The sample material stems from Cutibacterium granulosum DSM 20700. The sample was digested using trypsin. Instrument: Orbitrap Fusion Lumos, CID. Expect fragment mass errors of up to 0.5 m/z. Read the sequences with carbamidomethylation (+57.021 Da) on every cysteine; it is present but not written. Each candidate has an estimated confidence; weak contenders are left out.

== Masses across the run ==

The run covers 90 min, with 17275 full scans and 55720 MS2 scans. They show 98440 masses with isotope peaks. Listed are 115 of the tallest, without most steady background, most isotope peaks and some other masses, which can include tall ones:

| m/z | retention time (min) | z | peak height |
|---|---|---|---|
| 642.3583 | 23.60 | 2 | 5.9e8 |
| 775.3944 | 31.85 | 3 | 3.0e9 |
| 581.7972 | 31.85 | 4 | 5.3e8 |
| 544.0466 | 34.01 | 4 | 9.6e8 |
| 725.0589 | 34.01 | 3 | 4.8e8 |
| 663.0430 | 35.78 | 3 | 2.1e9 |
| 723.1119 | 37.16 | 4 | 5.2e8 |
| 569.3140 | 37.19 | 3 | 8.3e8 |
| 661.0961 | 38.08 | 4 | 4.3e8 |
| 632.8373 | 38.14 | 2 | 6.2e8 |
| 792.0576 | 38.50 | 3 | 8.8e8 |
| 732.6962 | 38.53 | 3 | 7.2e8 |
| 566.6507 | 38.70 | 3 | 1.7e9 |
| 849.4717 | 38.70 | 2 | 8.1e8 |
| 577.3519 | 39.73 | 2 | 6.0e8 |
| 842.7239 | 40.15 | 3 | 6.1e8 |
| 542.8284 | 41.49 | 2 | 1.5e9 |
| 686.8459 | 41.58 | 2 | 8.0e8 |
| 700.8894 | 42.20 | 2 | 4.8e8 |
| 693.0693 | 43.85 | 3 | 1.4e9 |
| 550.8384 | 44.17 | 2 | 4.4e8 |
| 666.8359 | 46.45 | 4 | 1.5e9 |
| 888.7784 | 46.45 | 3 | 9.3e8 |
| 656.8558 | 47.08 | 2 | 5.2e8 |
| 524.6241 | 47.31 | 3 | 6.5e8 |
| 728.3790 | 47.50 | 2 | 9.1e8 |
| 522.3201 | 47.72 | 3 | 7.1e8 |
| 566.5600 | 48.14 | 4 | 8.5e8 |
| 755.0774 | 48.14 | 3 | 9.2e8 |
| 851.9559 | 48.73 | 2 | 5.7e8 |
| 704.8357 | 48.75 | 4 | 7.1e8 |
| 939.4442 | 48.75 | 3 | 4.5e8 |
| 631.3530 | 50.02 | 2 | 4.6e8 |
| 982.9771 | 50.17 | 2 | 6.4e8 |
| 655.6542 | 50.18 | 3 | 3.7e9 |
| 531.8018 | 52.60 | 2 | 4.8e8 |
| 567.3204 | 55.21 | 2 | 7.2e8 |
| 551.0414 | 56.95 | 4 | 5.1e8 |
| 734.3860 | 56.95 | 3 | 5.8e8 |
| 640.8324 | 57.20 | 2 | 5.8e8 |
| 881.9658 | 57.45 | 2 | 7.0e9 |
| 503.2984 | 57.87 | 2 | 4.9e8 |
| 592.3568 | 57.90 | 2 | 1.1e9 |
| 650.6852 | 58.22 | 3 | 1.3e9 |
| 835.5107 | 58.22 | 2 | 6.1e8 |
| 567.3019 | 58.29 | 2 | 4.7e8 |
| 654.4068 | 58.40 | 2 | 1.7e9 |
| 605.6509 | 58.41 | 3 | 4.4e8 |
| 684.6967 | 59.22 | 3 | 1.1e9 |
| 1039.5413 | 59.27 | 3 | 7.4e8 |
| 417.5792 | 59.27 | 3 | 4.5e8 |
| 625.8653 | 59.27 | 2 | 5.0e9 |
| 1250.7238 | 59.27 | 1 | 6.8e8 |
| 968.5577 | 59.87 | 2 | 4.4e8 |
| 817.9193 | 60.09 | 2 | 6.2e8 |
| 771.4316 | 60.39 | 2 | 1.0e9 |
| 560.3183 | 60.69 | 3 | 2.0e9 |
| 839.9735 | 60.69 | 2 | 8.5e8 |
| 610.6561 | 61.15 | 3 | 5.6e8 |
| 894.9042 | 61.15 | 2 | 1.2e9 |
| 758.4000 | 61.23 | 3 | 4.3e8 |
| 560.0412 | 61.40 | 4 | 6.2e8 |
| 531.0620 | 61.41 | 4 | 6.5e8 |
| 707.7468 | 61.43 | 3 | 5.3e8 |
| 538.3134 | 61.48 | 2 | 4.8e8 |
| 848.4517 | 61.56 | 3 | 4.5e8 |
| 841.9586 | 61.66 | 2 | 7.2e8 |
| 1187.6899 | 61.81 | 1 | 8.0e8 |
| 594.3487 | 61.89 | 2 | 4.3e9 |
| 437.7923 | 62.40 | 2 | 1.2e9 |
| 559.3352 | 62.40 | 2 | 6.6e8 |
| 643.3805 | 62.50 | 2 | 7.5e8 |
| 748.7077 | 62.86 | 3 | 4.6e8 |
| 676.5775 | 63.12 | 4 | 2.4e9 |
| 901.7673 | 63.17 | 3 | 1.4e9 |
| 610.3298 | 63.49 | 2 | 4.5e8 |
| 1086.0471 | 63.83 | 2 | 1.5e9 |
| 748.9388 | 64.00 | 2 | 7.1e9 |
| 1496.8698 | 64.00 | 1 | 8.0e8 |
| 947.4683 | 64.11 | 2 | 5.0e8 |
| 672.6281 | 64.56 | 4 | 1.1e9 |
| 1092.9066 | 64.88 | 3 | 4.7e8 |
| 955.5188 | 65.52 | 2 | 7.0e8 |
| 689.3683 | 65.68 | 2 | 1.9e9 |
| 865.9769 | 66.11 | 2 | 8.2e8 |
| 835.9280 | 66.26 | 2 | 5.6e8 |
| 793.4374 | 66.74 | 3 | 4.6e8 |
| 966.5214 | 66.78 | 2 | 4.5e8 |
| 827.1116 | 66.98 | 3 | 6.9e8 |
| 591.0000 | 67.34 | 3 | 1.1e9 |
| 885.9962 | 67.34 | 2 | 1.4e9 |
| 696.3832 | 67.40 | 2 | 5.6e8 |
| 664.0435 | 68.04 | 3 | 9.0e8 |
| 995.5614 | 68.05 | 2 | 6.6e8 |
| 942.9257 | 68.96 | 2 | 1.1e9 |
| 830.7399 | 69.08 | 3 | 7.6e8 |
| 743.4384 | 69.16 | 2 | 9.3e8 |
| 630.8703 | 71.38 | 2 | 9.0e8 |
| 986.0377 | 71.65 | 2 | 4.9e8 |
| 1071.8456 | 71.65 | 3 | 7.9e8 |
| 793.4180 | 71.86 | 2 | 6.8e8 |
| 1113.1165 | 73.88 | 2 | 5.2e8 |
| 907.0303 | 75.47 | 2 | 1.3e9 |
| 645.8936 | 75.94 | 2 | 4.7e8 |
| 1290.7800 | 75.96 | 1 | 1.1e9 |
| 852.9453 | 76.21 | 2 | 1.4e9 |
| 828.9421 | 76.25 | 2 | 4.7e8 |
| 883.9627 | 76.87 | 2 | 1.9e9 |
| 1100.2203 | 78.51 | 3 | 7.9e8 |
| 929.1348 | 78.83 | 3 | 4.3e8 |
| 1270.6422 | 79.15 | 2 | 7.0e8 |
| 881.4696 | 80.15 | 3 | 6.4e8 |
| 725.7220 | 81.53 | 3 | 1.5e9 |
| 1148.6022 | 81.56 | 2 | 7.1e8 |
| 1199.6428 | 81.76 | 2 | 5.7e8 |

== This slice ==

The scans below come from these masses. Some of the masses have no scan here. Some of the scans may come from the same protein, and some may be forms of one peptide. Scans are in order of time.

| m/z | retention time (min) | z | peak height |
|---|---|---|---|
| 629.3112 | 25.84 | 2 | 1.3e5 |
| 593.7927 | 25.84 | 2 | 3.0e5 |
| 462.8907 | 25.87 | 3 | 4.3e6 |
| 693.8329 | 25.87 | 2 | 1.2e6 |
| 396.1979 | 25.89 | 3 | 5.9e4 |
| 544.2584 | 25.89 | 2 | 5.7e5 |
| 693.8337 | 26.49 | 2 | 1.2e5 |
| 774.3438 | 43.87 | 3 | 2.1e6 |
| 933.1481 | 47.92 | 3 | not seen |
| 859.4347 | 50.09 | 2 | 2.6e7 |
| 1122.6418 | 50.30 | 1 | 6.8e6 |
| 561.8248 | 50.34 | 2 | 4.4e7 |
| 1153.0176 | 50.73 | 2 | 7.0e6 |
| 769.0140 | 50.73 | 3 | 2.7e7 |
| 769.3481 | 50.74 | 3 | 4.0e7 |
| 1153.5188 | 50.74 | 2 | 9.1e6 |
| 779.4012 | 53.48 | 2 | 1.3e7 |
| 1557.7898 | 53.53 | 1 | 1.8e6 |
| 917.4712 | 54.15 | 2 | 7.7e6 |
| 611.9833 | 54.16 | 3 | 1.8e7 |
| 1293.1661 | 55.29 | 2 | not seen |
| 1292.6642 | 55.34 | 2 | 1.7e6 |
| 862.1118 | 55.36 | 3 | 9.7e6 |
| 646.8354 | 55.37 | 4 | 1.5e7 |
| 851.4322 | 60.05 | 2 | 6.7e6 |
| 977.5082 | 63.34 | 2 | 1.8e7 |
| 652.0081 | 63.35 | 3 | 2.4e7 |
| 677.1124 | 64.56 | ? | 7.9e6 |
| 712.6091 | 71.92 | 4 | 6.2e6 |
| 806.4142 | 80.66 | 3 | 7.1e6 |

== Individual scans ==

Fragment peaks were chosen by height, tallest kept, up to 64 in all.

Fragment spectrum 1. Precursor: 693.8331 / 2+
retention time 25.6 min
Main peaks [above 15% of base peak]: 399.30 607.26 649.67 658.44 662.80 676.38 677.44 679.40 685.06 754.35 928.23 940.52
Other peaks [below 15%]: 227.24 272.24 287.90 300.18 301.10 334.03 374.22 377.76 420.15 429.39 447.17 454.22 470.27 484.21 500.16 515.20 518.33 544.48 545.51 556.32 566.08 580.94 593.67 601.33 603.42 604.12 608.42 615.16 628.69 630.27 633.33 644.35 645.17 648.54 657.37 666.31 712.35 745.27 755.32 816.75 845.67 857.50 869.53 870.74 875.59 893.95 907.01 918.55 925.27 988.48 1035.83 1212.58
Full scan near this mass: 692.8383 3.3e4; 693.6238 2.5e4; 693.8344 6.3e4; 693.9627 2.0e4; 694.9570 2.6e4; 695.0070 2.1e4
Potential peptides:
* EAVFADFHASHR (confidence 99%)
Source protein: N-acetyltransferase domain-containing protein (H641_08110, U1GB94)
Peak assignments: [(272.24, "a3"), (300.18, "b3"), (377.76, "y6 2+"), (399.30, "y3"), (447.17, "b4"), (470.27, "y4"), (500.16, "b5-H2O"), (518.33, "b5"), (544.48, "y9 2+"), (607.26, "y5"), (608.42, "y5 13C"), (633.33, "b6"), (685.06, "precursor-H2O 2+"), (754.35, "y6"), (755.32, "y6 13C"), (869.53, "y7"), (940.52, "y8"), (988.48, "b9"), (1212.58, "b11")]

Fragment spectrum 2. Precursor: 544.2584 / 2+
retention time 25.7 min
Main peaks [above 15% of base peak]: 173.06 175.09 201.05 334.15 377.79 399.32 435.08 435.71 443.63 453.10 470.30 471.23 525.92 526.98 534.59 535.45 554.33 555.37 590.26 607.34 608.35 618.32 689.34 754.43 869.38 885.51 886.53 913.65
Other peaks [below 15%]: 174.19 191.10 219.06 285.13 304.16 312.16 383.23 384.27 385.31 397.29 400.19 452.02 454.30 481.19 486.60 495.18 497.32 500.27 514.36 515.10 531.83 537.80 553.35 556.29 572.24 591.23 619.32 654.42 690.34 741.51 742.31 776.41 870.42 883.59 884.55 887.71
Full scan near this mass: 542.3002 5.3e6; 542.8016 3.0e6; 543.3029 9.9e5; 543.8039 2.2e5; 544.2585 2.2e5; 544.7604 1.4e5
Against scan 1, this peptide measures about 299.15 Da lighter. The two peak together, so the shorter may have broken off the longer in the ion source. Shared peaks include scan 1's y3, y4, y5, y6, y6 2+ and y7. Shifted by that mass: that scan's b5 to 219.06 (b2 here), b6 to 334.15 (b3 here), b9 to 689.34 (b6 here).
Potential peptides:
* FADFHASHR (confidence 99%)
Source protein: N-acetyltransferase domain-containing protein (H641_08110, U1GB94)
Peak assignments: [(175.09, "y1"), (191.10, "a2"), (201.05, "b2-H2O"), (219.06, "b2"), (304.16, "y5 2+"), (312.16, "y2"), (334.15, "b3"), (377.79, "y6 2+"), (399.32, "y3"), (400.19, "y3 13C"), (470.30, "y4"), (471.23, "y4 13C"), (481.19, "b4"), (535.45, "precursor-H2O 2+"), (607.34, "y5"), (608.35, "y5 13C"), (618.32, "b5"), (619.32, "b5 13C"), (689.34, "b6"), (690.34, "b6 13C"), (754.43, "y6"), (776.41, "b7"), (869.38, "y7"), (870.42, "y7 13C")]

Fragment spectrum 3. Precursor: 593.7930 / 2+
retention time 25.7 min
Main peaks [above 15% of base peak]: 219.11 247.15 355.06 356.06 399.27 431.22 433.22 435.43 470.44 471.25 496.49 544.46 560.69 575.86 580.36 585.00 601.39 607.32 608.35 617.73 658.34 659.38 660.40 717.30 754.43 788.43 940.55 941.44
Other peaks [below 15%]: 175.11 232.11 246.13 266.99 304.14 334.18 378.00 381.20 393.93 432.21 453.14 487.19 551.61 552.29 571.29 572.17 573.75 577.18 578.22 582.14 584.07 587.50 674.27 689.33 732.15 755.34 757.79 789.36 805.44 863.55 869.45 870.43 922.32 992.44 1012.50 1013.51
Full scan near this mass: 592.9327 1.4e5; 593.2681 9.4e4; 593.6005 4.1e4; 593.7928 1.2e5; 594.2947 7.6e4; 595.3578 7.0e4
Against scan 2, the neutral mass is about 99.07 Da heavier. Recurring here: scan 2's y1, y3, y4, y5, y6 and y7. Shifted by that mass: scan 2's b3 to 433.22 (b4 here), b4 to 580.36 (b5 here), b5 to 717.30 (b6 here), b6 to 788.43 (b7 here).
Potential peptides:
* VFADFHASHR (confidence 99%)
Source protein: N-acetyltransferase domain-containing protein (H641_08110, U1GB94)
Peak assignments: [(175.11, "y1"), (219.11, "a2"), (247.15, "b2"), (399.27, "y3"), (433.22, "b4"), (435.43, "y7 2+"), (470.44, "y4"), (471.25, "y4 13C"), (544.46, "y9 2+"), (552.29, "a5"), (580.36, "b5"), (585.00, "precursor-H2O 2+"), (607.32, "y5"), (608.35, "y5 13C"), (717.30, "b6"), (754.43, "y6"), (755.34, "y6 13C"), (788.43, "b7"), (789.36, "b7 13C"), (869.45, "y7"), (940.55, "y8"), (941.44, "y8 13C"), (1012.50, "b9")]

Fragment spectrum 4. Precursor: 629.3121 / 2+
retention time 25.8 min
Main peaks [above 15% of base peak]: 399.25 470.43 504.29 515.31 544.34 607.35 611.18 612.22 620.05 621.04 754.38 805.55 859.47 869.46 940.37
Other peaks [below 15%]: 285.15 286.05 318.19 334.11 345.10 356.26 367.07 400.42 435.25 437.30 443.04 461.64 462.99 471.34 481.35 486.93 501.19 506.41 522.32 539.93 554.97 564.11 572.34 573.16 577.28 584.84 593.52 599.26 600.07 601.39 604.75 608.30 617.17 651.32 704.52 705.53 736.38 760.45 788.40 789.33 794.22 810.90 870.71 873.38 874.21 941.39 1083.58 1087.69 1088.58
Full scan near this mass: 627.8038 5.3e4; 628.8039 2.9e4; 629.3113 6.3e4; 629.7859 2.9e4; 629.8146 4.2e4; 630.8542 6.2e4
Against scan 3, this peptide measures about 71.04 Da heavier. The two peak together, so the shorter may have broken off the longer in the ion source. Shared peaks include that scan's y3, y4, y5, y6, y7, y7 2+, y8 and y9 2+. Shifted by that mass: scan 3's b2 to 318.19 (b3 here), b4 to 504.29 (b5 here), b5 to 651.32 (b6 here), b6 to 788.40 (b7 here), b7 to 859.47 (b8 here).
Potential peptides:
* AVFADFHASHR (confidence 99%)
Source protein: N-acetyltransferase domain-containing protein (H641_08110, U1GB94)
Peak assignments: [(318.19, "b3"), (399.25, "y3"), (400.42, "y3 13C"), (435.25, "y7 2+"), (470.43, "y4"), (471.34, "y4 13C"), (504.29, "b5"), (544.34, "y9 2+"), (607.35, "y5"), (608.30, "y5 13C"), (620.05, "precursor-H2O 2+"), (651.32, "b6"), (736.38, "y6-H2O"), (754.38, "y6"), (760.45, "a7"), (788.40, "b7"), (789.33, "b7 13C"), (859.47, "b8"), (869.46, "y7"), (940.37, "y8"), (941.39, "y8 13C"), (1083.58, "b10"), (1087.69, "y9"), (1088.58, "y9 13C")]

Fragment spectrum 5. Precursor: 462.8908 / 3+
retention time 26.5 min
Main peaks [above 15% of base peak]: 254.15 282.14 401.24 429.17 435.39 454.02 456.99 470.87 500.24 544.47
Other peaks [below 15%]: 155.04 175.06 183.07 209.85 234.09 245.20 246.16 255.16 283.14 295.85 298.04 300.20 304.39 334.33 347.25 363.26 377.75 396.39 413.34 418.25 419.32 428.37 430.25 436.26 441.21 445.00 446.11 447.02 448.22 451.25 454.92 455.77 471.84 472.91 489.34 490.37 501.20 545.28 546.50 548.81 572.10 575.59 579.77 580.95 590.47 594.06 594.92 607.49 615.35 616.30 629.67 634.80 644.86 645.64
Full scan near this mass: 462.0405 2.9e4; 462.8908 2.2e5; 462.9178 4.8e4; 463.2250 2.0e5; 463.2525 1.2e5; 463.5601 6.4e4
The same neutral mass as scan 1, in a different charge state. Recurring here: that scan's b3, y6 2+ and y9 2+.
Potential peptides:
* EAVFADFHASHR (confidence 99%)
Source protein: N-acetyltransferase domain-containing protein (H641_08110, U1GB94)
Peak assignments: [(282.14, "b3-H2O"), (300.20, "b3"), (377.75, "y6 2+"), (396.39, "y10 3+"), (429.17, "b4-H2O"), (430.25, "b4-H2O 13C"), (435.39, "y7 2+"), (456.99, "precursor-H2O 3+"), (470.87, "y8 2+"), (500.24, "b5-H2O"), (501.20, "b5-H2O 13C"), (544.47, "y9 2+"), (594.06, "y10 2+")]

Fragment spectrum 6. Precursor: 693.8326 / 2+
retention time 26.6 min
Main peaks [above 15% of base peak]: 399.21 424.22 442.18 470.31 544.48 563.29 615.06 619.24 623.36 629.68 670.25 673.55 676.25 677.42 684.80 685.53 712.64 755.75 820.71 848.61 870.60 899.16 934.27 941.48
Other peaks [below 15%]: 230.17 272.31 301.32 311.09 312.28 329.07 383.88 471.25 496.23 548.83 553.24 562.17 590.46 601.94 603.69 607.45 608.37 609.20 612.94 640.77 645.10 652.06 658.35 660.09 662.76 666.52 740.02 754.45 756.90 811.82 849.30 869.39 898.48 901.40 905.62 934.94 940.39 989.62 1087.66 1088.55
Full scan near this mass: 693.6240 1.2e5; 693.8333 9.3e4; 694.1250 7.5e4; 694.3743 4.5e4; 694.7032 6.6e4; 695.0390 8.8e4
Same precursor as scan 1. The peaks in common include scan 1's y3, y4, y5, y6, y7, y8 and y9 2+.
Potential peptides:
* EAVFADFHASHR (confidence 99%)
Source protein: N-acetyltransferase domain-containing protein (H641_08110, U1GB94)
Peak assignments: [(272.31, "a3"), (312.28, "y2"), (399.21, "y3"), (470.31, "y4"), (471.25, "y4 13C"), (544.48, "y9 2+"), (607.45, "y5"), (684.80, "precursor-H2O 2+"), (754.45, "y6"), (869.39, "y7"), (940.39, "y8"), (1087.66, "y9")]

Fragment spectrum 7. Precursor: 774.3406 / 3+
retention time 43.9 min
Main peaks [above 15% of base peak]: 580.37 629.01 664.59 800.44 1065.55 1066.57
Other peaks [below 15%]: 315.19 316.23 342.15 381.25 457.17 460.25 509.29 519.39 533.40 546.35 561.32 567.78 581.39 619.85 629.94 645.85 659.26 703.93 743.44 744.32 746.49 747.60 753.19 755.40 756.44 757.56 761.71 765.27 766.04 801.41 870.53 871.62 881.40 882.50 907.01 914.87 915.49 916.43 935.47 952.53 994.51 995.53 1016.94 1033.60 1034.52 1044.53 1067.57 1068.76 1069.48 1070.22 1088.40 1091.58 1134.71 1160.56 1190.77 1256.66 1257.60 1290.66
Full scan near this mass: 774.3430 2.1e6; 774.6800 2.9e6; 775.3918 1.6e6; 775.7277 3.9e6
Potential peptides:
* AISM(+15.99)GFHYAAPDEDGYAQYAK (confidence 90%)
Source protein: N-acetyltransferase domain-containing protein (H641_08110, U1GB94)
Peak assignments: [(381.25, "y3"), (509.29, "y4"), (533.40, "b10 2+"), (580.37, "y5"), (581.39, "y5 13C"), (629.01, "y11 2+"), (664.59, "y12 2+"), (703.93, "b13 2+"), (743.44, "y6"), (744.32, "y6 13C"), (800.44, "y7"), (801.41, "y7 13C"), (907.01, "b17 2+"), (915.49, "y8"), (916.43, "y8 13C"), (994.51, "b9"), (995.53, "b9 13C"), (1044.53, "y9"), (1065.55, "b10"), (1066.57, "b10 13C"), (1256.66, "y11"), (1257.60, "y11 13C")]

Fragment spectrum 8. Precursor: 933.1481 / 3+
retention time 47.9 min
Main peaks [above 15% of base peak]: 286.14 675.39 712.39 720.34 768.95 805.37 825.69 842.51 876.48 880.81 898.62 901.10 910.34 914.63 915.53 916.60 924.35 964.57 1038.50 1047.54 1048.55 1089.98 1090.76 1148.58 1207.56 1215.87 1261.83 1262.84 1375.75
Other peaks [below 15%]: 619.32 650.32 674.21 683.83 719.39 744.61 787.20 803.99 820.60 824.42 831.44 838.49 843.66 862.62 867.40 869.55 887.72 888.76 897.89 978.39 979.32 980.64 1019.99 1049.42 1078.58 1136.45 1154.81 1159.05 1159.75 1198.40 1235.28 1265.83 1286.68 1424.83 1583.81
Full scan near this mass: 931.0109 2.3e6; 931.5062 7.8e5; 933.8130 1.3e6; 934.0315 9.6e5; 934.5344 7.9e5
Potential peptides:
* GRNFSLPHEPAGTIEIVHPGAIDDVR (confidence 90%)
Source protein: N-acetyltransferase domain-containing protein (H641_08110, U1GB94)
Peak assignments: [(675.39, "b6"), (803.99, "b15 2+ or b23 3+"), (824.42, "y8-H2O or y23 3+"), (842.51, "y8"), (843.66, "y8 13C"), (880.81, "y17 2+"), (901.10, "b17-H2O 2+"), (910.34, "b17 2+"), (978.39, "b18 2+"), (1038.50, "b9"), (1078.58, "y10"), (1090.76, "b21 2+"), (1262.84, "b24 2+")]

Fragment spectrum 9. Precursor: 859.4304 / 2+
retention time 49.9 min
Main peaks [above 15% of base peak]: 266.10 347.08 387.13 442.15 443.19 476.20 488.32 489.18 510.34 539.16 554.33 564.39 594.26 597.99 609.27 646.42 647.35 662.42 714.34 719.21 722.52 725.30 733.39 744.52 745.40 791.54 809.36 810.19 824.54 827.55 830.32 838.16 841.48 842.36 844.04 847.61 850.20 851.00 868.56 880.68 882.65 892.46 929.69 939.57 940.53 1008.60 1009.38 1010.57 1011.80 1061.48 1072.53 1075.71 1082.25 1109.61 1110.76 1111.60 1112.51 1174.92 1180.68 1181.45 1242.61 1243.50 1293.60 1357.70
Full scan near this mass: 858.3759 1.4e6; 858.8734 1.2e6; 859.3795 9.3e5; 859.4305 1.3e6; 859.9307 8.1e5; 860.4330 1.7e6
Potential peptides:
* YGFGIATQAM(+15.99)SVEVTK (confidence 99%)
Source protein: N-acetyltransferase domain-containing protein (H641_08110, U1GB94)
Peak assignments: [(347.08, "y3"), (476.20, "y4"), (510.34, "a5"), (609.27, "b6"), (662.42, "y6"), (809.36, "y7"), (810.19, "y7 13C"), (850.20, "precursor-H2O 2+"), (880.68, "y8"), (892.46, "b9-NH3"), (1008.60, "y9"), (1109.61, "y10"), (1110.76, "y10 13C"), (1180.68, "y11"), (1242.61, "b12"), (1243.50, "b12 13C"), (1293.60, "y12")]

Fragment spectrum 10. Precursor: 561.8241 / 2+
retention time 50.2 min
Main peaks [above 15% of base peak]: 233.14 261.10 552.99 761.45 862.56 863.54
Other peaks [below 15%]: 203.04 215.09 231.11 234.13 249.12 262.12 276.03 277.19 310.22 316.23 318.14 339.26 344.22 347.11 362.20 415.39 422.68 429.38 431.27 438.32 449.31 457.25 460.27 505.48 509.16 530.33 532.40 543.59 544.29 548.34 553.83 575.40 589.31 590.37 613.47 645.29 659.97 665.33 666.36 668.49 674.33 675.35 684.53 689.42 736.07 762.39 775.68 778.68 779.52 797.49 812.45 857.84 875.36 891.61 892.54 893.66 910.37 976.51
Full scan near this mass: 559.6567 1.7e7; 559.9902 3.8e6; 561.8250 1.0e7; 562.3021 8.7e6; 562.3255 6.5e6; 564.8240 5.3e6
Potential peptides:
* FLTSVDLVTK (confidence 99%)
Source protein: N-acetyltransferase domain-containing protein (H641_08110, U1GB94)
Peak assignments: [(231.11, "y2-NH3"), (233.14, "a2"), (261.10, "b2"), (344.22, "b3-H2O"), (347.11, "y3"), (362.20, "b3"), (431.27, "b4-H2O"), (449.31, "b4"), (460.27, "y4"), (530.33, "b5-H2O"), (548.34, "b5"), (552.99, "precursor-H2O 2+"), (575.40, "y5"), (645.29, "b6-H2O"), (674.33, "y6"), (675.35, "y6 13C"), (761.45, "y7"), (762.39, "y7 13C"), (862.56, "y8"), (863.54, "y8 13C"), (875.36, "b8"), (976.51, "b9")]

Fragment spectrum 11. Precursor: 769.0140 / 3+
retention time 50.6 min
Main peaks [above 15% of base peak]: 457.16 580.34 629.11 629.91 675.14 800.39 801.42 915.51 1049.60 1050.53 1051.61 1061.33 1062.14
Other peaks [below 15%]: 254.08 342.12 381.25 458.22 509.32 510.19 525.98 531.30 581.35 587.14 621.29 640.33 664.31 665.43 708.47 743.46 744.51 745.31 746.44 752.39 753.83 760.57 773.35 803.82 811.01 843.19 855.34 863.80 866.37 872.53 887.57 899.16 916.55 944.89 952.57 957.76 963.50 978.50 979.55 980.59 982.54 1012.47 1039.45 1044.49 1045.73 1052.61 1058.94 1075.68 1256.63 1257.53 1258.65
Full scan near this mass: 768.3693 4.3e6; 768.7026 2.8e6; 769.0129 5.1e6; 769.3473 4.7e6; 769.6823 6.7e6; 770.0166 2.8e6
Compared with scan 7, this peptide measures about 15.98 Da lighter. Shared peaks include scan 7's y4, y5, y6, y7, y8, y11, y11 2+ and y12 2+. Shifted by that mass, divided by the ion's charge: scan 7's b9 to 978.50, b10 to 1049.60, b17 2+ to 899.16.
Potential peptides:
* AISMGFHYAAPDEDGYAQYAK (confidence 99%)
Source protein: N-acetyltransferase domain-containing protein (H641_08110, U1GB94)
Peak assignments: [(381.25, "y3"), (509.32, "y4"), (580.34, "y5"), (629.11, "y11 2+"), (664.31, "y12 2+"), (743.46, "y6"), (800.39, "y7"), (899.16, "b17 2+"), (915.51, "y8"), (916.55, "y8 13C"), (978.50, "b9"), (979.55, "b9 13C"), (1049.60, "b10"), (1061.33, "y19 2+"), (1256.63, "y11")]

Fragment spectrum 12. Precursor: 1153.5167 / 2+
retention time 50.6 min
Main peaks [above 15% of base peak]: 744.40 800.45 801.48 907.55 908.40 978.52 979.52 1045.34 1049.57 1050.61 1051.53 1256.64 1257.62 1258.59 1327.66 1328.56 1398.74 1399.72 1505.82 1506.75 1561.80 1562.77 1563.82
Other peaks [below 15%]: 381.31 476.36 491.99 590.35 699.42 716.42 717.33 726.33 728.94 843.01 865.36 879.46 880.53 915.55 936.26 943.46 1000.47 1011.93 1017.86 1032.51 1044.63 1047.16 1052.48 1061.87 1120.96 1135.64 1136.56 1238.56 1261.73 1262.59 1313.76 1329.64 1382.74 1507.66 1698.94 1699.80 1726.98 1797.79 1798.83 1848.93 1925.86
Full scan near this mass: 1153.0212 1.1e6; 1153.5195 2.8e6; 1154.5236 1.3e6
Potential peptides:
* AISMGFHYAAPDEDGYAQYAK at M+1 (confidence 90%)
* AISMGFHYAAPDEDGYAQ(+0.98)YAK (confidence 5%)
Source protein: N-acetyltransferase domain-containing protein (H641_08110, U1GB94)
Peak assignments for the first candidate: [(381.31, "y3"), (590.35, "b6-NH3"), (716.42, "a7"), (726.33, "b7-H2O"), (744.40, "b7"), (800.45, "y7"), (801.48, "y7 13C"), (879.46, "a8"), (907.55, "b8"), (915.55, "y8"), (978.52, "b9"), (979.52, "b9 13C"), (1017.86, "y18 2+"), (1032.51, "b10-NH3"), (1044.63, "y9"), (1049.57, "b10"), (1050.61, "b10 13C"), (1238.56, "y11-H2O"), (1256.64, "y11"), (1257.62, "y11 13C"), (1261.73, "b12"), (1327.66, "y12"), (1328.56, "y12 13C"), (1398.74, "y13"), (1505.82, "b14"), (1506.75, "b14 13C"), (1561.80, "y14"), (1562.77, "b15"), (1563.82, "b15 13C"), (1698.94, "y15"), (1699.80, "y15 13C")]

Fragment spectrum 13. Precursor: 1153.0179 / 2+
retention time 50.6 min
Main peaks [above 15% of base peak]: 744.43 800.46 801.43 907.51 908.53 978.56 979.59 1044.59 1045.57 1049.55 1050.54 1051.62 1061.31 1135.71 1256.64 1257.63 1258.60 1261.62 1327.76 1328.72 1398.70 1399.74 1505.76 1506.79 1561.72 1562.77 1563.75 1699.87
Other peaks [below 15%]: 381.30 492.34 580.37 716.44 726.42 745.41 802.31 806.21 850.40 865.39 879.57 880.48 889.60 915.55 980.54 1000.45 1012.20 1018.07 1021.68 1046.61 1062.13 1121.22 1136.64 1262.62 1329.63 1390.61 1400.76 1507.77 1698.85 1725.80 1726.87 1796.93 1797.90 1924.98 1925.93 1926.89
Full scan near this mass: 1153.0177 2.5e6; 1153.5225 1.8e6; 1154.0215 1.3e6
The same neutral mass as scan 11, at another charge and at about the same time. Recurring here: that scan's b9, b10, y3, y5, y7, y8, y11 and y19 2+.
Potential peptides:
* AISMGFHYAAPDEDGYAQYAK (confidence 99%)
Source protein: N-acetyltransferase domain-containing protein (H641_08110, U1GB94)
Peak assignments: [(381.30, "y3"), (492.34, "y4-NH3"), (580.37, "y5"), (716.44, "a7"), (744.43, "b7"), (745.41, "b7 13C"), (800.46, "y7"), (801.43, "y7 13C"), (879.57, "a8"), (889.60, "b8-H2O"), (907.51, "b8"), (908.53, "b8 13C"), (915.55, "y8"), (978.56, "b9"), (979.59, "b9 13C"), (1044.59, "y9"), (1045.57, "y9 13C"), (1049.55, "b10"), (1050.54, "b10 13C"), (1061.31, "y19 2+"), (1256.64, "y11"), (1257.63, "y11 13C"), (1261.62, "b12"), (1262.62, "b12 13C"), (1327.76, "y12"), (1328.72, "y12 13C"), (1390.61, "b13"), (1398.70, "y13"), (1399.74, "y13 13C"), (1505.76, "b14"), (1506.79, "b14 13C"), (1561.72, "y14"), (1562.77, "b15"), (1563.75, "b15 13C"), (1698.85, "y15"), (1725.80, "b16"), (1796.93, "b17"), (1797.90, "b17 13C"), (1924.98, "b18")]

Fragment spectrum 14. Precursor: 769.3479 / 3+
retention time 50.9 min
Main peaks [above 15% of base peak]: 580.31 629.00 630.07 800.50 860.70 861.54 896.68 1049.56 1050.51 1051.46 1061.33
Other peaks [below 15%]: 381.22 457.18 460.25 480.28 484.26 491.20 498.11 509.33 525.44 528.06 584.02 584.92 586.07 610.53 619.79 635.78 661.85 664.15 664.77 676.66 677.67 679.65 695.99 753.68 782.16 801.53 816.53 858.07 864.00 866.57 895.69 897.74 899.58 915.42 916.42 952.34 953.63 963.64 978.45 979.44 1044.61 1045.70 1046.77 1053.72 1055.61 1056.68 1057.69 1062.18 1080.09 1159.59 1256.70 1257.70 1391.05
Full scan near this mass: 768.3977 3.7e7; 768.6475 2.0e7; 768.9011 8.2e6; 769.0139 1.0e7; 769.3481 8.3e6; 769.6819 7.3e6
Potential peptides:
* AISMGFHYAAPDEDGYAQYAK at M+1 (confidence 99%)
Source protein: N-acetyltransferase domain-containing protein (H641_08110, U1GB94)
Peak assignments: [(381.22, "y3"), (460.25, "b5"), (491.20, "y4-H2O"), (509.33, "y4"), (525.44, "b10 2+"), (580.31, "y5"), (619.79, "y11-H2O 2+"), (629.00, "y11 2+"), (664.77, "y12 2+"), (695.99, "b13 2+"), (782.16, "b15 2+"), (800.50, "y7"), (801.53, "y7 13C"), (915.42, "y8"), (916.42, "y8 13C"), (952.34, "y17 2+"), (978.45, "b9"), (1044.61, "b19 2+ or y9"), (1049.56, "b10"), (1050.51, "b10 13C"), (1061.33, "y19 2+"), (1080.09, "b20 2+"), (1159.59, "y10"), (1256.70, "y11")]

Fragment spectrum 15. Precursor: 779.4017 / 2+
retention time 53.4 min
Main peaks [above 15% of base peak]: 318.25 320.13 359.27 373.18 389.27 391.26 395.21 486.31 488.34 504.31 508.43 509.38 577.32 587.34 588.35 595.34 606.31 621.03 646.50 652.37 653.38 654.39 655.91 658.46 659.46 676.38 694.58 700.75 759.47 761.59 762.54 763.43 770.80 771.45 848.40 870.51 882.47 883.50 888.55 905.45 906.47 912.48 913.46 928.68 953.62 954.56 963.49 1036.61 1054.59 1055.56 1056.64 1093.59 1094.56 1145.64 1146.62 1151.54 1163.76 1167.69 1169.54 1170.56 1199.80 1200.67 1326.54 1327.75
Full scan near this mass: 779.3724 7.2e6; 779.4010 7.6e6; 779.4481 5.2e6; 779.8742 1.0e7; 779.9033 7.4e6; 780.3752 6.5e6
Potential peptides:
* TFAALTATEGSIYGR (confidence 99%)
Source protein: N-acetyltransferase domain-containing protein (H641_08110, U1GB94)
Peak assignments: [(320.13, "b3"), (373.18, "b4-H2O"), (391.26, "b4"), (395.21, "y3"), (486.31, "b5-H2O"), (504.31, "b5"), (508.43, "y4"), (577.32, "a6 or y5-H2O"), (587.34, "b6-H2O"), (595.34, "y5"), (652.37, "y6"), (658.46, "b7-H2O"), (676.38, "b7"), (759.47, "b8-H2O"), (770.80, "precursor-H2O 2+"), (882.47, "y8"), (883.50, "y8 13C"), (953.62, "y9"), (954.56, "y9 13C"), (963.49, "b10"), (1054.59, "y10"), (1055.56, "y10 13C"), (1145.64, "b12-H2O"), (1146.62, "b12-H2O 13C"), (1163.76, "b12"), (1167.69, "y11"), (1326.54, "b13")]

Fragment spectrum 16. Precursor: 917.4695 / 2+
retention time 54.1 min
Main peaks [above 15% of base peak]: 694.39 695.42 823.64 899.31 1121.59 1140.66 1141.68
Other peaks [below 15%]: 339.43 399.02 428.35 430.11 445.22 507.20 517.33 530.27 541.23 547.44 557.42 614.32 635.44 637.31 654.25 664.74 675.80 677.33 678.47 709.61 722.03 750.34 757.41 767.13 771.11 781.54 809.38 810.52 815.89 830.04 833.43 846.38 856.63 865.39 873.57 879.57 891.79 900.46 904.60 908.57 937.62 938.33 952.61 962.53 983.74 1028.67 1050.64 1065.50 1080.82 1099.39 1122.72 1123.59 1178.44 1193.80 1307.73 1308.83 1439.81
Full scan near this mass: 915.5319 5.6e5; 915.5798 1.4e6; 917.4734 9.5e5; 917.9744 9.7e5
Potential peptides:
* STPLQWAIKDPYQMR (confidence 99%)
Source protein: N-acetyltransferase domain-containing protein (H641_08110, U1GB94)
Peak assignments: [(677.33, "y5-NH3"), (694.39, "y5"), (809.38, "y6"), (810.52, "y6 13C"), (823.64, "y13 2+"), (879.57, "b8-H2O"), (908.57, "precursor-H2O 2+"), (937.62, "y7"), (1050.64, "y8"), (1121.59, "y9"), (1140.66, "b10"), (1141.68, "b10 13C"), (1307.73, "y10")]

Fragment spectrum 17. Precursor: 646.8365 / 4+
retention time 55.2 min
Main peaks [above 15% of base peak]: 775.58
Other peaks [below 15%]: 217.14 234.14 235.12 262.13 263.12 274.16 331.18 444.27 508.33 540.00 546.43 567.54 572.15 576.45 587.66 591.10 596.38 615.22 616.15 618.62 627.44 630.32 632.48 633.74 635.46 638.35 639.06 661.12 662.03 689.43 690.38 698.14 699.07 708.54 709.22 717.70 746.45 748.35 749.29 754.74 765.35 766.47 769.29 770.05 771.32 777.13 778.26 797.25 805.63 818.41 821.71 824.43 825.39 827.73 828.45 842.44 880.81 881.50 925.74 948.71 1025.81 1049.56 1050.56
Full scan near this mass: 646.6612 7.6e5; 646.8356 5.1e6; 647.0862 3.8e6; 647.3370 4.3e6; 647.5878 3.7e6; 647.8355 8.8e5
Potential peptides:
* NFSLPHEPAGTIEIVHPGAIDDVR (confidence 99%)
Source protein: N-acetyltransferase domain-containing protein (H641_08110, U1GB94)
Peak assignments: [(234.14, "a2"), (262.13, "b2"), (274.16, "y2"), (331.18, "b3-H2O"), (444.27, "b4-H2O"), (661.12, "y12 2+"), (708.54, "y20 3+ or y13-H2O 2+"), (709.22, "y13-NH3 2+"), (746.45, "y21 3+"), (769.29, "y22-H2O 3+"), (842.44, "y8")]

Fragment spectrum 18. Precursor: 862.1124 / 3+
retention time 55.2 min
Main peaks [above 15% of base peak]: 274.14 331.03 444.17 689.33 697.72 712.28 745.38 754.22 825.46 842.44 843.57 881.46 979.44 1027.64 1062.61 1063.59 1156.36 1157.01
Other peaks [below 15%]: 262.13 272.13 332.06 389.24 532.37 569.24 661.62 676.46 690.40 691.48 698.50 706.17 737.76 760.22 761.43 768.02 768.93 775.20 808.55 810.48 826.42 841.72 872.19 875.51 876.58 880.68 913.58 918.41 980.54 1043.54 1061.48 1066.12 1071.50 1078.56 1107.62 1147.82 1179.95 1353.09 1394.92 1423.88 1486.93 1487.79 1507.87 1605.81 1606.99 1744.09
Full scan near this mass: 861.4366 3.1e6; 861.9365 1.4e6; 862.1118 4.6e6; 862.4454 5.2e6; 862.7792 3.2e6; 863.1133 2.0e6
The same neutral mass as scan 17, at another charge and at about the same time. Recurring here: scan 17's b2, y2 and y8.
Potential peptides:
* NFSLPHEPAGTIEIVHPGAIDDVR (confidence 90%)
Source protein: N-acetyltransferase domain-containing protein (H641_08110, U1GB94)
Peak assignments: [(262.13, "b2"), (274.14, "y2"), (389.24, "y3"), (444.17, "b4-H2O"), (697.72, "b13 2+"), (745.38, "y7"), (754.22, "b14 2+"), (768.02, "y14 2+"), (775.20, "y22 3+"), (825.46, "b7"), (826.42, "b7 13C"), (842.44, "y8"), (843.57, "y8 13C"), (872.19, "b16 2+"), (880.68, "y17 2+"), (979.44, "y9"), (1078.56, "y10"), (1156.36, "b22 2+"), (1605.81, "b15")]

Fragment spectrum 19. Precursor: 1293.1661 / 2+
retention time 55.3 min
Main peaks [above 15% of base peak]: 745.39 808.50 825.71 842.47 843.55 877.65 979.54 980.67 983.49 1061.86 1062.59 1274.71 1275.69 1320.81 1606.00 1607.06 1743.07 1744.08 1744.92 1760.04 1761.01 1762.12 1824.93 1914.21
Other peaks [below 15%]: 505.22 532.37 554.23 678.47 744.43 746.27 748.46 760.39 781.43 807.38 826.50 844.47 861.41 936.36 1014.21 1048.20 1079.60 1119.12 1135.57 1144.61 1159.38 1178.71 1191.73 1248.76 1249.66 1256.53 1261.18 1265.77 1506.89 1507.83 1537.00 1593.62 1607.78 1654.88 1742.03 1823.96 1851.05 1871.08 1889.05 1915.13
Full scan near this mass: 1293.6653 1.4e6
Potential peptides:
* NFSLPHEPAGTIEIVHPGAIDDVR at M+1 (confidence 90%)
Source protein: N-acetyltransferase domain-containing protein (H641_08110, U1GB94)
Peak assignments: [(678.47, "b6-H2O"), (745.39, "y7"), (746.27, "y7 13C"), (807.38, "b7-H2O"), (808.50, "b7-NH3"), (842.47, "y8"), (843.55, "y8 13C"), (979.54, "y9"), (980.67, "y9 13C"), (1191.73, "y11"), (1320.81, "y12"), (1506.89, "b14"), (1507.83, "b14 13C"), (1606.00, "b15"), (1607.06, "b15 13C"), (1742.03, "y17-H2O"), (1743.07, "b16"), (1744.08, "b16 13C"), (1760.04, "y17"), (1871.08, "y18-H2O"), (1889.05, "y18")]

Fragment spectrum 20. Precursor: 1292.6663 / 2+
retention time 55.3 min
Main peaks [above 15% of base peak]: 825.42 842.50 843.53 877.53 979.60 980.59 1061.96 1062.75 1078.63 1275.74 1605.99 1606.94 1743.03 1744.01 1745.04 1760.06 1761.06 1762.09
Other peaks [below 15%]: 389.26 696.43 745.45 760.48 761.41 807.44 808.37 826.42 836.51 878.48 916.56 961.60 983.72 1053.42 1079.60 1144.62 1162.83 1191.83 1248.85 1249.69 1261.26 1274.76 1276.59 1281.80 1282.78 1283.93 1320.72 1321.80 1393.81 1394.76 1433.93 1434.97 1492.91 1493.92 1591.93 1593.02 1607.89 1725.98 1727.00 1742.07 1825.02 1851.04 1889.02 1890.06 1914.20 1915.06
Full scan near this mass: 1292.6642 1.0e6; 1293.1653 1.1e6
Same neutral mass as scan 18, in a different charge state and at about the same time. The peaks in common include scan 18's b7, b15, y3, y7, y8, y9 and y10.
Potential peptides:
* NFSLPHEPAGTIEIVHPGAIDDVR (confidence 99%)
Source protein: N-acetyltransferase domain-containing protein (H641_08110, U1GB94)
Peak assignments: [(389.26, "y3"), (696.43, "b6"), (745.45, "y7"), (807.44, "b7-H2O"), (825.42, "b7"), (826.42, "b7 13C"), (842.50, "y8"), (843.53, "y8 13C"), (961.60, "y9-H2O"), (979.60, "y9"), (980.59, "y9 13C"), (1078.63, "y10"), (1079.60, "y10 13C"), (1191.83, "y11"), (1320.72, "y12"), (1393.81, "b13"), (1394.76, "b13 13C"), (1433.93, "y13"), (1434.97, "y13 13C"), (1591.93, "y15"), (1593.02, "y15 13C"), (1605.99, "b15"), (1606.94, "b15 13C"), (1725.98, "b16-NH3"), (1742.07, "y17-H2O"), (1743.03, "b16"), (1744.01, "b16 13C"), (1760.06, "y17"), (1761.06, "y17 13C"), (1889.02, "y18")]

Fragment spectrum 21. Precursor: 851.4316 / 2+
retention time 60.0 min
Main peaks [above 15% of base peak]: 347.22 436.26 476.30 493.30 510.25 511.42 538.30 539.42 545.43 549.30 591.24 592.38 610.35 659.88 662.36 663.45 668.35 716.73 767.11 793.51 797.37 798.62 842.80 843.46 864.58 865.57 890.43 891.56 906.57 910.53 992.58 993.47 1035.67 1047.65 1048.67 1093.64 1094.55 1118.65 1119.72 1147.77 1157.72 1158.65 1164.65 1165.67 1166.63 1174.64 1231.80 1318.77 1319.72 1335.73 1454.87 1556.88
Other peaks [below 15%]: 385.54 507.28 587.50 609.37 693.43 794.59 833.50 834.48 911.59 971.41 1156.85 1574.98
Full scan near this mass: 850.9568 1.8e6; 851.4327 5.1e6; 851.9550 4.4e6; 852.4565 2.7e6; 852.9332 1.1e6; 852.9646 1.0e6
Compared with scan 9, the neutral mass is about 16.00 Da lighter. Shared peaks include that scan's b6, y3, y4 and y6. Shifted by that mass: that scan's y7 to 793.51, y8 to 864.58, y9 to 992.58, y10 to 1093.64, y11 to 1164.65.
Potential peptides:
* YGFGIATQAMSVEVTK (confidence 99%)
Source protein: N-acetyltransferase domain-containing protein (H641_08110, U1GB94)
Peak assignments: [(347.22, "y3"), (476.30, "y4"), (510.25, "a5"), (538.30, "b5"), (592.38, "b6-NH3"), (609.37, "b6"), (662.36, "y6"), (663.45, "y6 13C"), (693.43, "b7-NH3"), (793.51, "y7"), (794.59, "y7 13C"), (842.80, "precursor-H2O 2+"), (864.58, "y8"), (865.57, "y8 13C"), (891.56, "b9-H2O"), (992.58, "y9"), (993.47, "y9 13C"), (1093.64, "y10"), (1094.55, "y10 13C"), (1164.65, "y11"), (1165.67, "y11 13C"), (1454.87, "b14")]

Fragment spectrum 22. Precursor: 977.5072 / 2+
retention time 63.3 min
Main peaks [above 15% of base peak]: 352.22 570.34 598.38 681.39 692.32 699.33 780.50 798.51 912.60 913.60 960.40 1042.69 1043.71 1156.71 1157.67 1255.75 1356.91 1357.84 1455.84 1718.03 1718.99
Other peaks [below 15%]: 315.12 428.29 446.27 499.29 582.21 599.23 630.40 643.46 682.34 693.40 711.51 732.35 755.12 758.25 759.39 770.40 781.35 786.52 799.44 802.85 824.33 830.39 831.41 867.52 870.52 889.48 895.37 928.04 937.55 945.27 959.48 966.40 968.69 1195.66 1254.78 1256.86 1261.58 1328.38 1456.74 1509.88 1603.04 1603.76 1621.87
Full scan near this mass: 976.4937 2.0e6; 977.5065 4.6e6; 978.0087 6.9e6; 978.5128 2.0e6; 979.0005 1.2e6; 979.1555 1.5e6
Potential peptides:
* VHDFVTVNPDAELALWK (confidence 99%)
Source protein: N-acetyltransferase domain-containing protein (H641_08110, U1GB94)
Peak assignments: [(352.22, "b3"), (428.29, "y3-H2O"), (446.27, "y3"), (499.29, "b4"), (570.34, "a5"), (598.38, "b5"), (599.23, "b5 13C"), (630.40, "y5"), (681.39, "b6-H2O"), (682.34, "b6-H2O 13C"), (699.33, "b6"), (755.12, "b14 2+"), (759.39, "y6"), (770.40, "a7"), (780.50, "b7-H2O"), (781.35, "b7-H2O 13C"), (798.51, "b7"), (799.44, "b7 13C"), (912.60, "b8"), (913.60, "b8 13C"), (928.04, "y16 2+"), (968.69, "precursor-H2O 2+"), (1042.69, "y9"), (1043.71, "y9 13C"), (1156.71, "y10"), (1157.67, "y10 13C"), (1195.66, "b11"), (1255.75, "y11"), (1256.86, "y11 13C"), (1356.91, "y12"), (1357.84, "y12 13C"), (1455.84, "y13"), (1456.74, "y13 13C"), (1603.04, "y14"), (1603.76, "b15-H2O"), (1621.87, "b15"), (1718.03, "y15"), (1718.99, "y15 13C")]

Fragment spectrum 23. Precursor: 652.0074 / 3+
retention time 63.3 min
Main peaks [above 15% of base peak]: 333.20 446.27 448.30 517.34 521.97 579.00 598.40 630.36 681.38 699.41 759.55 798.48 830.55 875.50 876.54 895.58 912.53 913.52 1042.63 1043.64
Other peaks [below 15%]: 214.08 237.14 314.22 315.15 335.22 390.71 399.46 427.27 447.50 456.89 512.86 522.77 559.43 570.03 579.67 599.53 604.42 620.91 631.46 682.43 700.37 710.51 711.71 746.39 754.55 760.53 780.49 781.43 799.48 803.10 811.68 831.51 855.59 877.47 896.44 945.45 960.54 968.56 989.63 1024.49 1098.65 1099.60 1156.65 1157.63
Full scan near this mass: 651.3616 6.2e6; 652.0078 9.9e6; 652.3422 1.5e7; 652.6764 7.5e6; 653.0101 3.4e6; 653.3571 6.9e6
The same neutral mass as scan 22, at another charge and at about the same time. The peaks in common include that scan's b6, b7, b8, y3, y5, y6, y9 and y10.
Potential peptides:
* VHDFVTVNPDAELALWK (confidence 99%)
Source protein: N-acetyltransferase domain-containing protein (H641_08110, U1GB94)
Peak assignments: [(237.14, "b2"), (333.20, "y2"), (446.27, "y3"), (456.89, "b8 2+"), (512.86, "y9-H2O 2+"), (517.34, "y4"), (521.97, "y9 2+"), (570.03, "y10-H2O 2+"), (579.00, "y10 2+"), (598.40, "b5"), (599.53, "b5 13C"), (630.36, "y5"), (631.46, "y5 13C"), (681.38, "b6-H2O"), (682.43, "b6-H2O 13C"), (699.41, "b6"), (700.37, "b6 13C"), (710.51, "b13-H2O 2+"), (759.55, "y6"), (760.53, "y6 13C"), (780.49, "b7-H2O"), (781.43, "b7-H2O 13C"), (798.48, "b7"), (799.48, "b7 13C"), (811.68, "b15 2+"), (830.55, "y7"), (831.51, "y7 13C"), (895.58, "b16-H2O 2+ or b8-NH3"), (912.53, "b8"), (913.52, "b8 13C"), (945.45, "y8"), (1042.63, "y9"), (1043.64, "y9 13C"), (1156.65, "y10"), (1157.63, "y10 13C")]

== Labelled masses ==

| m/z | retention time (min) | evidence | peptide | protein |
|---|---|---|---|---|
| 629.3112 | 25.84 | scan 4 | AVFADFHASHR | N-acetyltransferase domain-containing protein (U1GB94) |
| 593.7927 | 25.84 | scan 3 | VFADFHASHR | N-acetyltransferase domain-containing protein (U1GB94) |
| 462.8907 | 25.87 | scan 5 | EAVFADFHASHR | N-acetyltransferase domain-containing protein (U1GB94) |
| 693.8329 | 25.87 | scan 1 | EAVFADFHASHR | N-acetyltransferase domain-containing protein (U1GB94) |
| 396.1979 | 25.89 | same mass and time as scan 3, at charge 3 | VFADFHASHR | N-acetyltransferase domain-containing protein (U1GB94) |
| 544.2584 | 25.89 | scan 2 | FADFHASHR | N-acetyltransferase domain-containing protein (U1GB94) |
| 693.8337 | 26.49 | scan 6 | EAVFADFHASHR | N-acetyltransferase domain-containing protein (U1GB94) |
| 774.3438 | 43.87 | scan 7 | AISM(+15.99)GFHYAAPDEDGYAQYAK | N-acetyltransferase domain-containing protein (U1GB94) |
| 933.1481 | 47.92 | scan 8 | GRNFSLPHEPAGTIEIVHPGAIDDVR | N-acetyltransferase domain-containing protein (U1GB94) |
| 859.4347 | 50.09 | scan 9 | YGFGIATQAM(+15.99)SVEVTK | N-acetyltransferase domain-containing protein (U1GB94) |
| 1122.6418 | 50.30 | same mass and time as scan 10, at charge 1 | FLTSVDLVTK | N-acetyltransferase domain-containing protein (U1GB94) |
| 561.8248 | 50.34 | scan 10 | FLTSVDLVTK | N-acetyltransferase domain-containing protein (U1GB94) |
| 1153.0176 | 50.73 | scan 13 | AISMGFHYAAPDEDGYAQYAK | N-acetyltransferase domain-containing protein (U1GB94) |
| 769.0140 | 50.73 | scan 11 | AISMGFHYAAPDEDGYAQYAK | N-acetyltransferase domain-containing protein (U1GB94) |
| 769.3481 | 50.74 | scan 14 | AISMGFHYAAPDEDGYAQYAK at M+1 | N-acetyltransferase domain-containing protein (U1GB94) |
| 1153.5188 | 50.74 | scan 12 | AISMGFHYAAPDEDGYAQYAK at M+1 | N-acetyltransferase domain-containing protein (U1GB94) |
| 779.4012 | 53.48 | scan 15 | TFAALTATEGSIYGR | N-acetyltransferase domain-containing protein (U1GB94) |
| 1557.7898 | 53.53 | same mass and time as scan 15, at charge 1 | TFAALTATEGSIYGR | N-acetyltransferase domain-containing protein (U1GB94) |
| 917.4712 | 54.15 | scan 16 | STPLQWAIKDPYQMR | N-acetyltransferase domain-containing protein (U1GB94) |
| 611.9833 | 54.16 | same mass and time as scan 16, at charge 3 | STPLQWAIKDPYQMR | N-acetyltransferase domain-containing protein (U1GB94) |
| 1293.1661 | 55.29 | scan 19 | NFSLPHEPAGTIEIVHPGAIDDVR at M+1 | N-acetyltransferase domain-containing protein (U1GB94) |
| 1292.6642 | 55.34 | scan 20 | NFSLPHEPAGTIEIVHPGAIDDVR | N-acetyltransferase domain-containing protein (U1GB94) |
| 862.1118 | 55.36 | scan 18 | NFSLPHEPAGTIEIVHPGAIDDVR | N-acetyltransferase domain-containing protein (U1GB94) |
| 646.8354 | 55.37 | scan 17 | NFSLPHEPAGTIEIVHPGAIDDVR | N-acetyltransferase domain-containing protein (U1GB94) |
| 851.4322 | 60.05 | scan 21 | YGFGIATQAMSVEVTK | N-acetyltransferase domain-containing protein (U1GB94) |
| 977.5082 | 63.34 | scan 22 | VHDFVTVNPDAELALWK | N-acetyltransferase domain-containing protein (U1GB94) |
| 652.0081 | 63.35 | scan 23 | VHDFVTVNPDAELALWK | N-acetyltransferase domain-containing protein (U1GB94) |
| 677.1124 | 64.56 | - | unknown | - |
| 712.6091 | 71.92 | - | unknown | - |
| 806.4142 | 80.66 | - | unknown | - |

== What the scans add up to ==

- Scans 1, 2, 3, 4, 5, 6, 7, 8, 9, 10, 11, 12, 13, 14, 15, 16, 17, 18, 19, 20, 21, 22 and 23: 12 peptides of N-acetyltransferase domain-containing protein (H641_08110, U1GB94). These scans cover residues 39-59, 138-206, 265-291 and 300-314 of its 434 residues.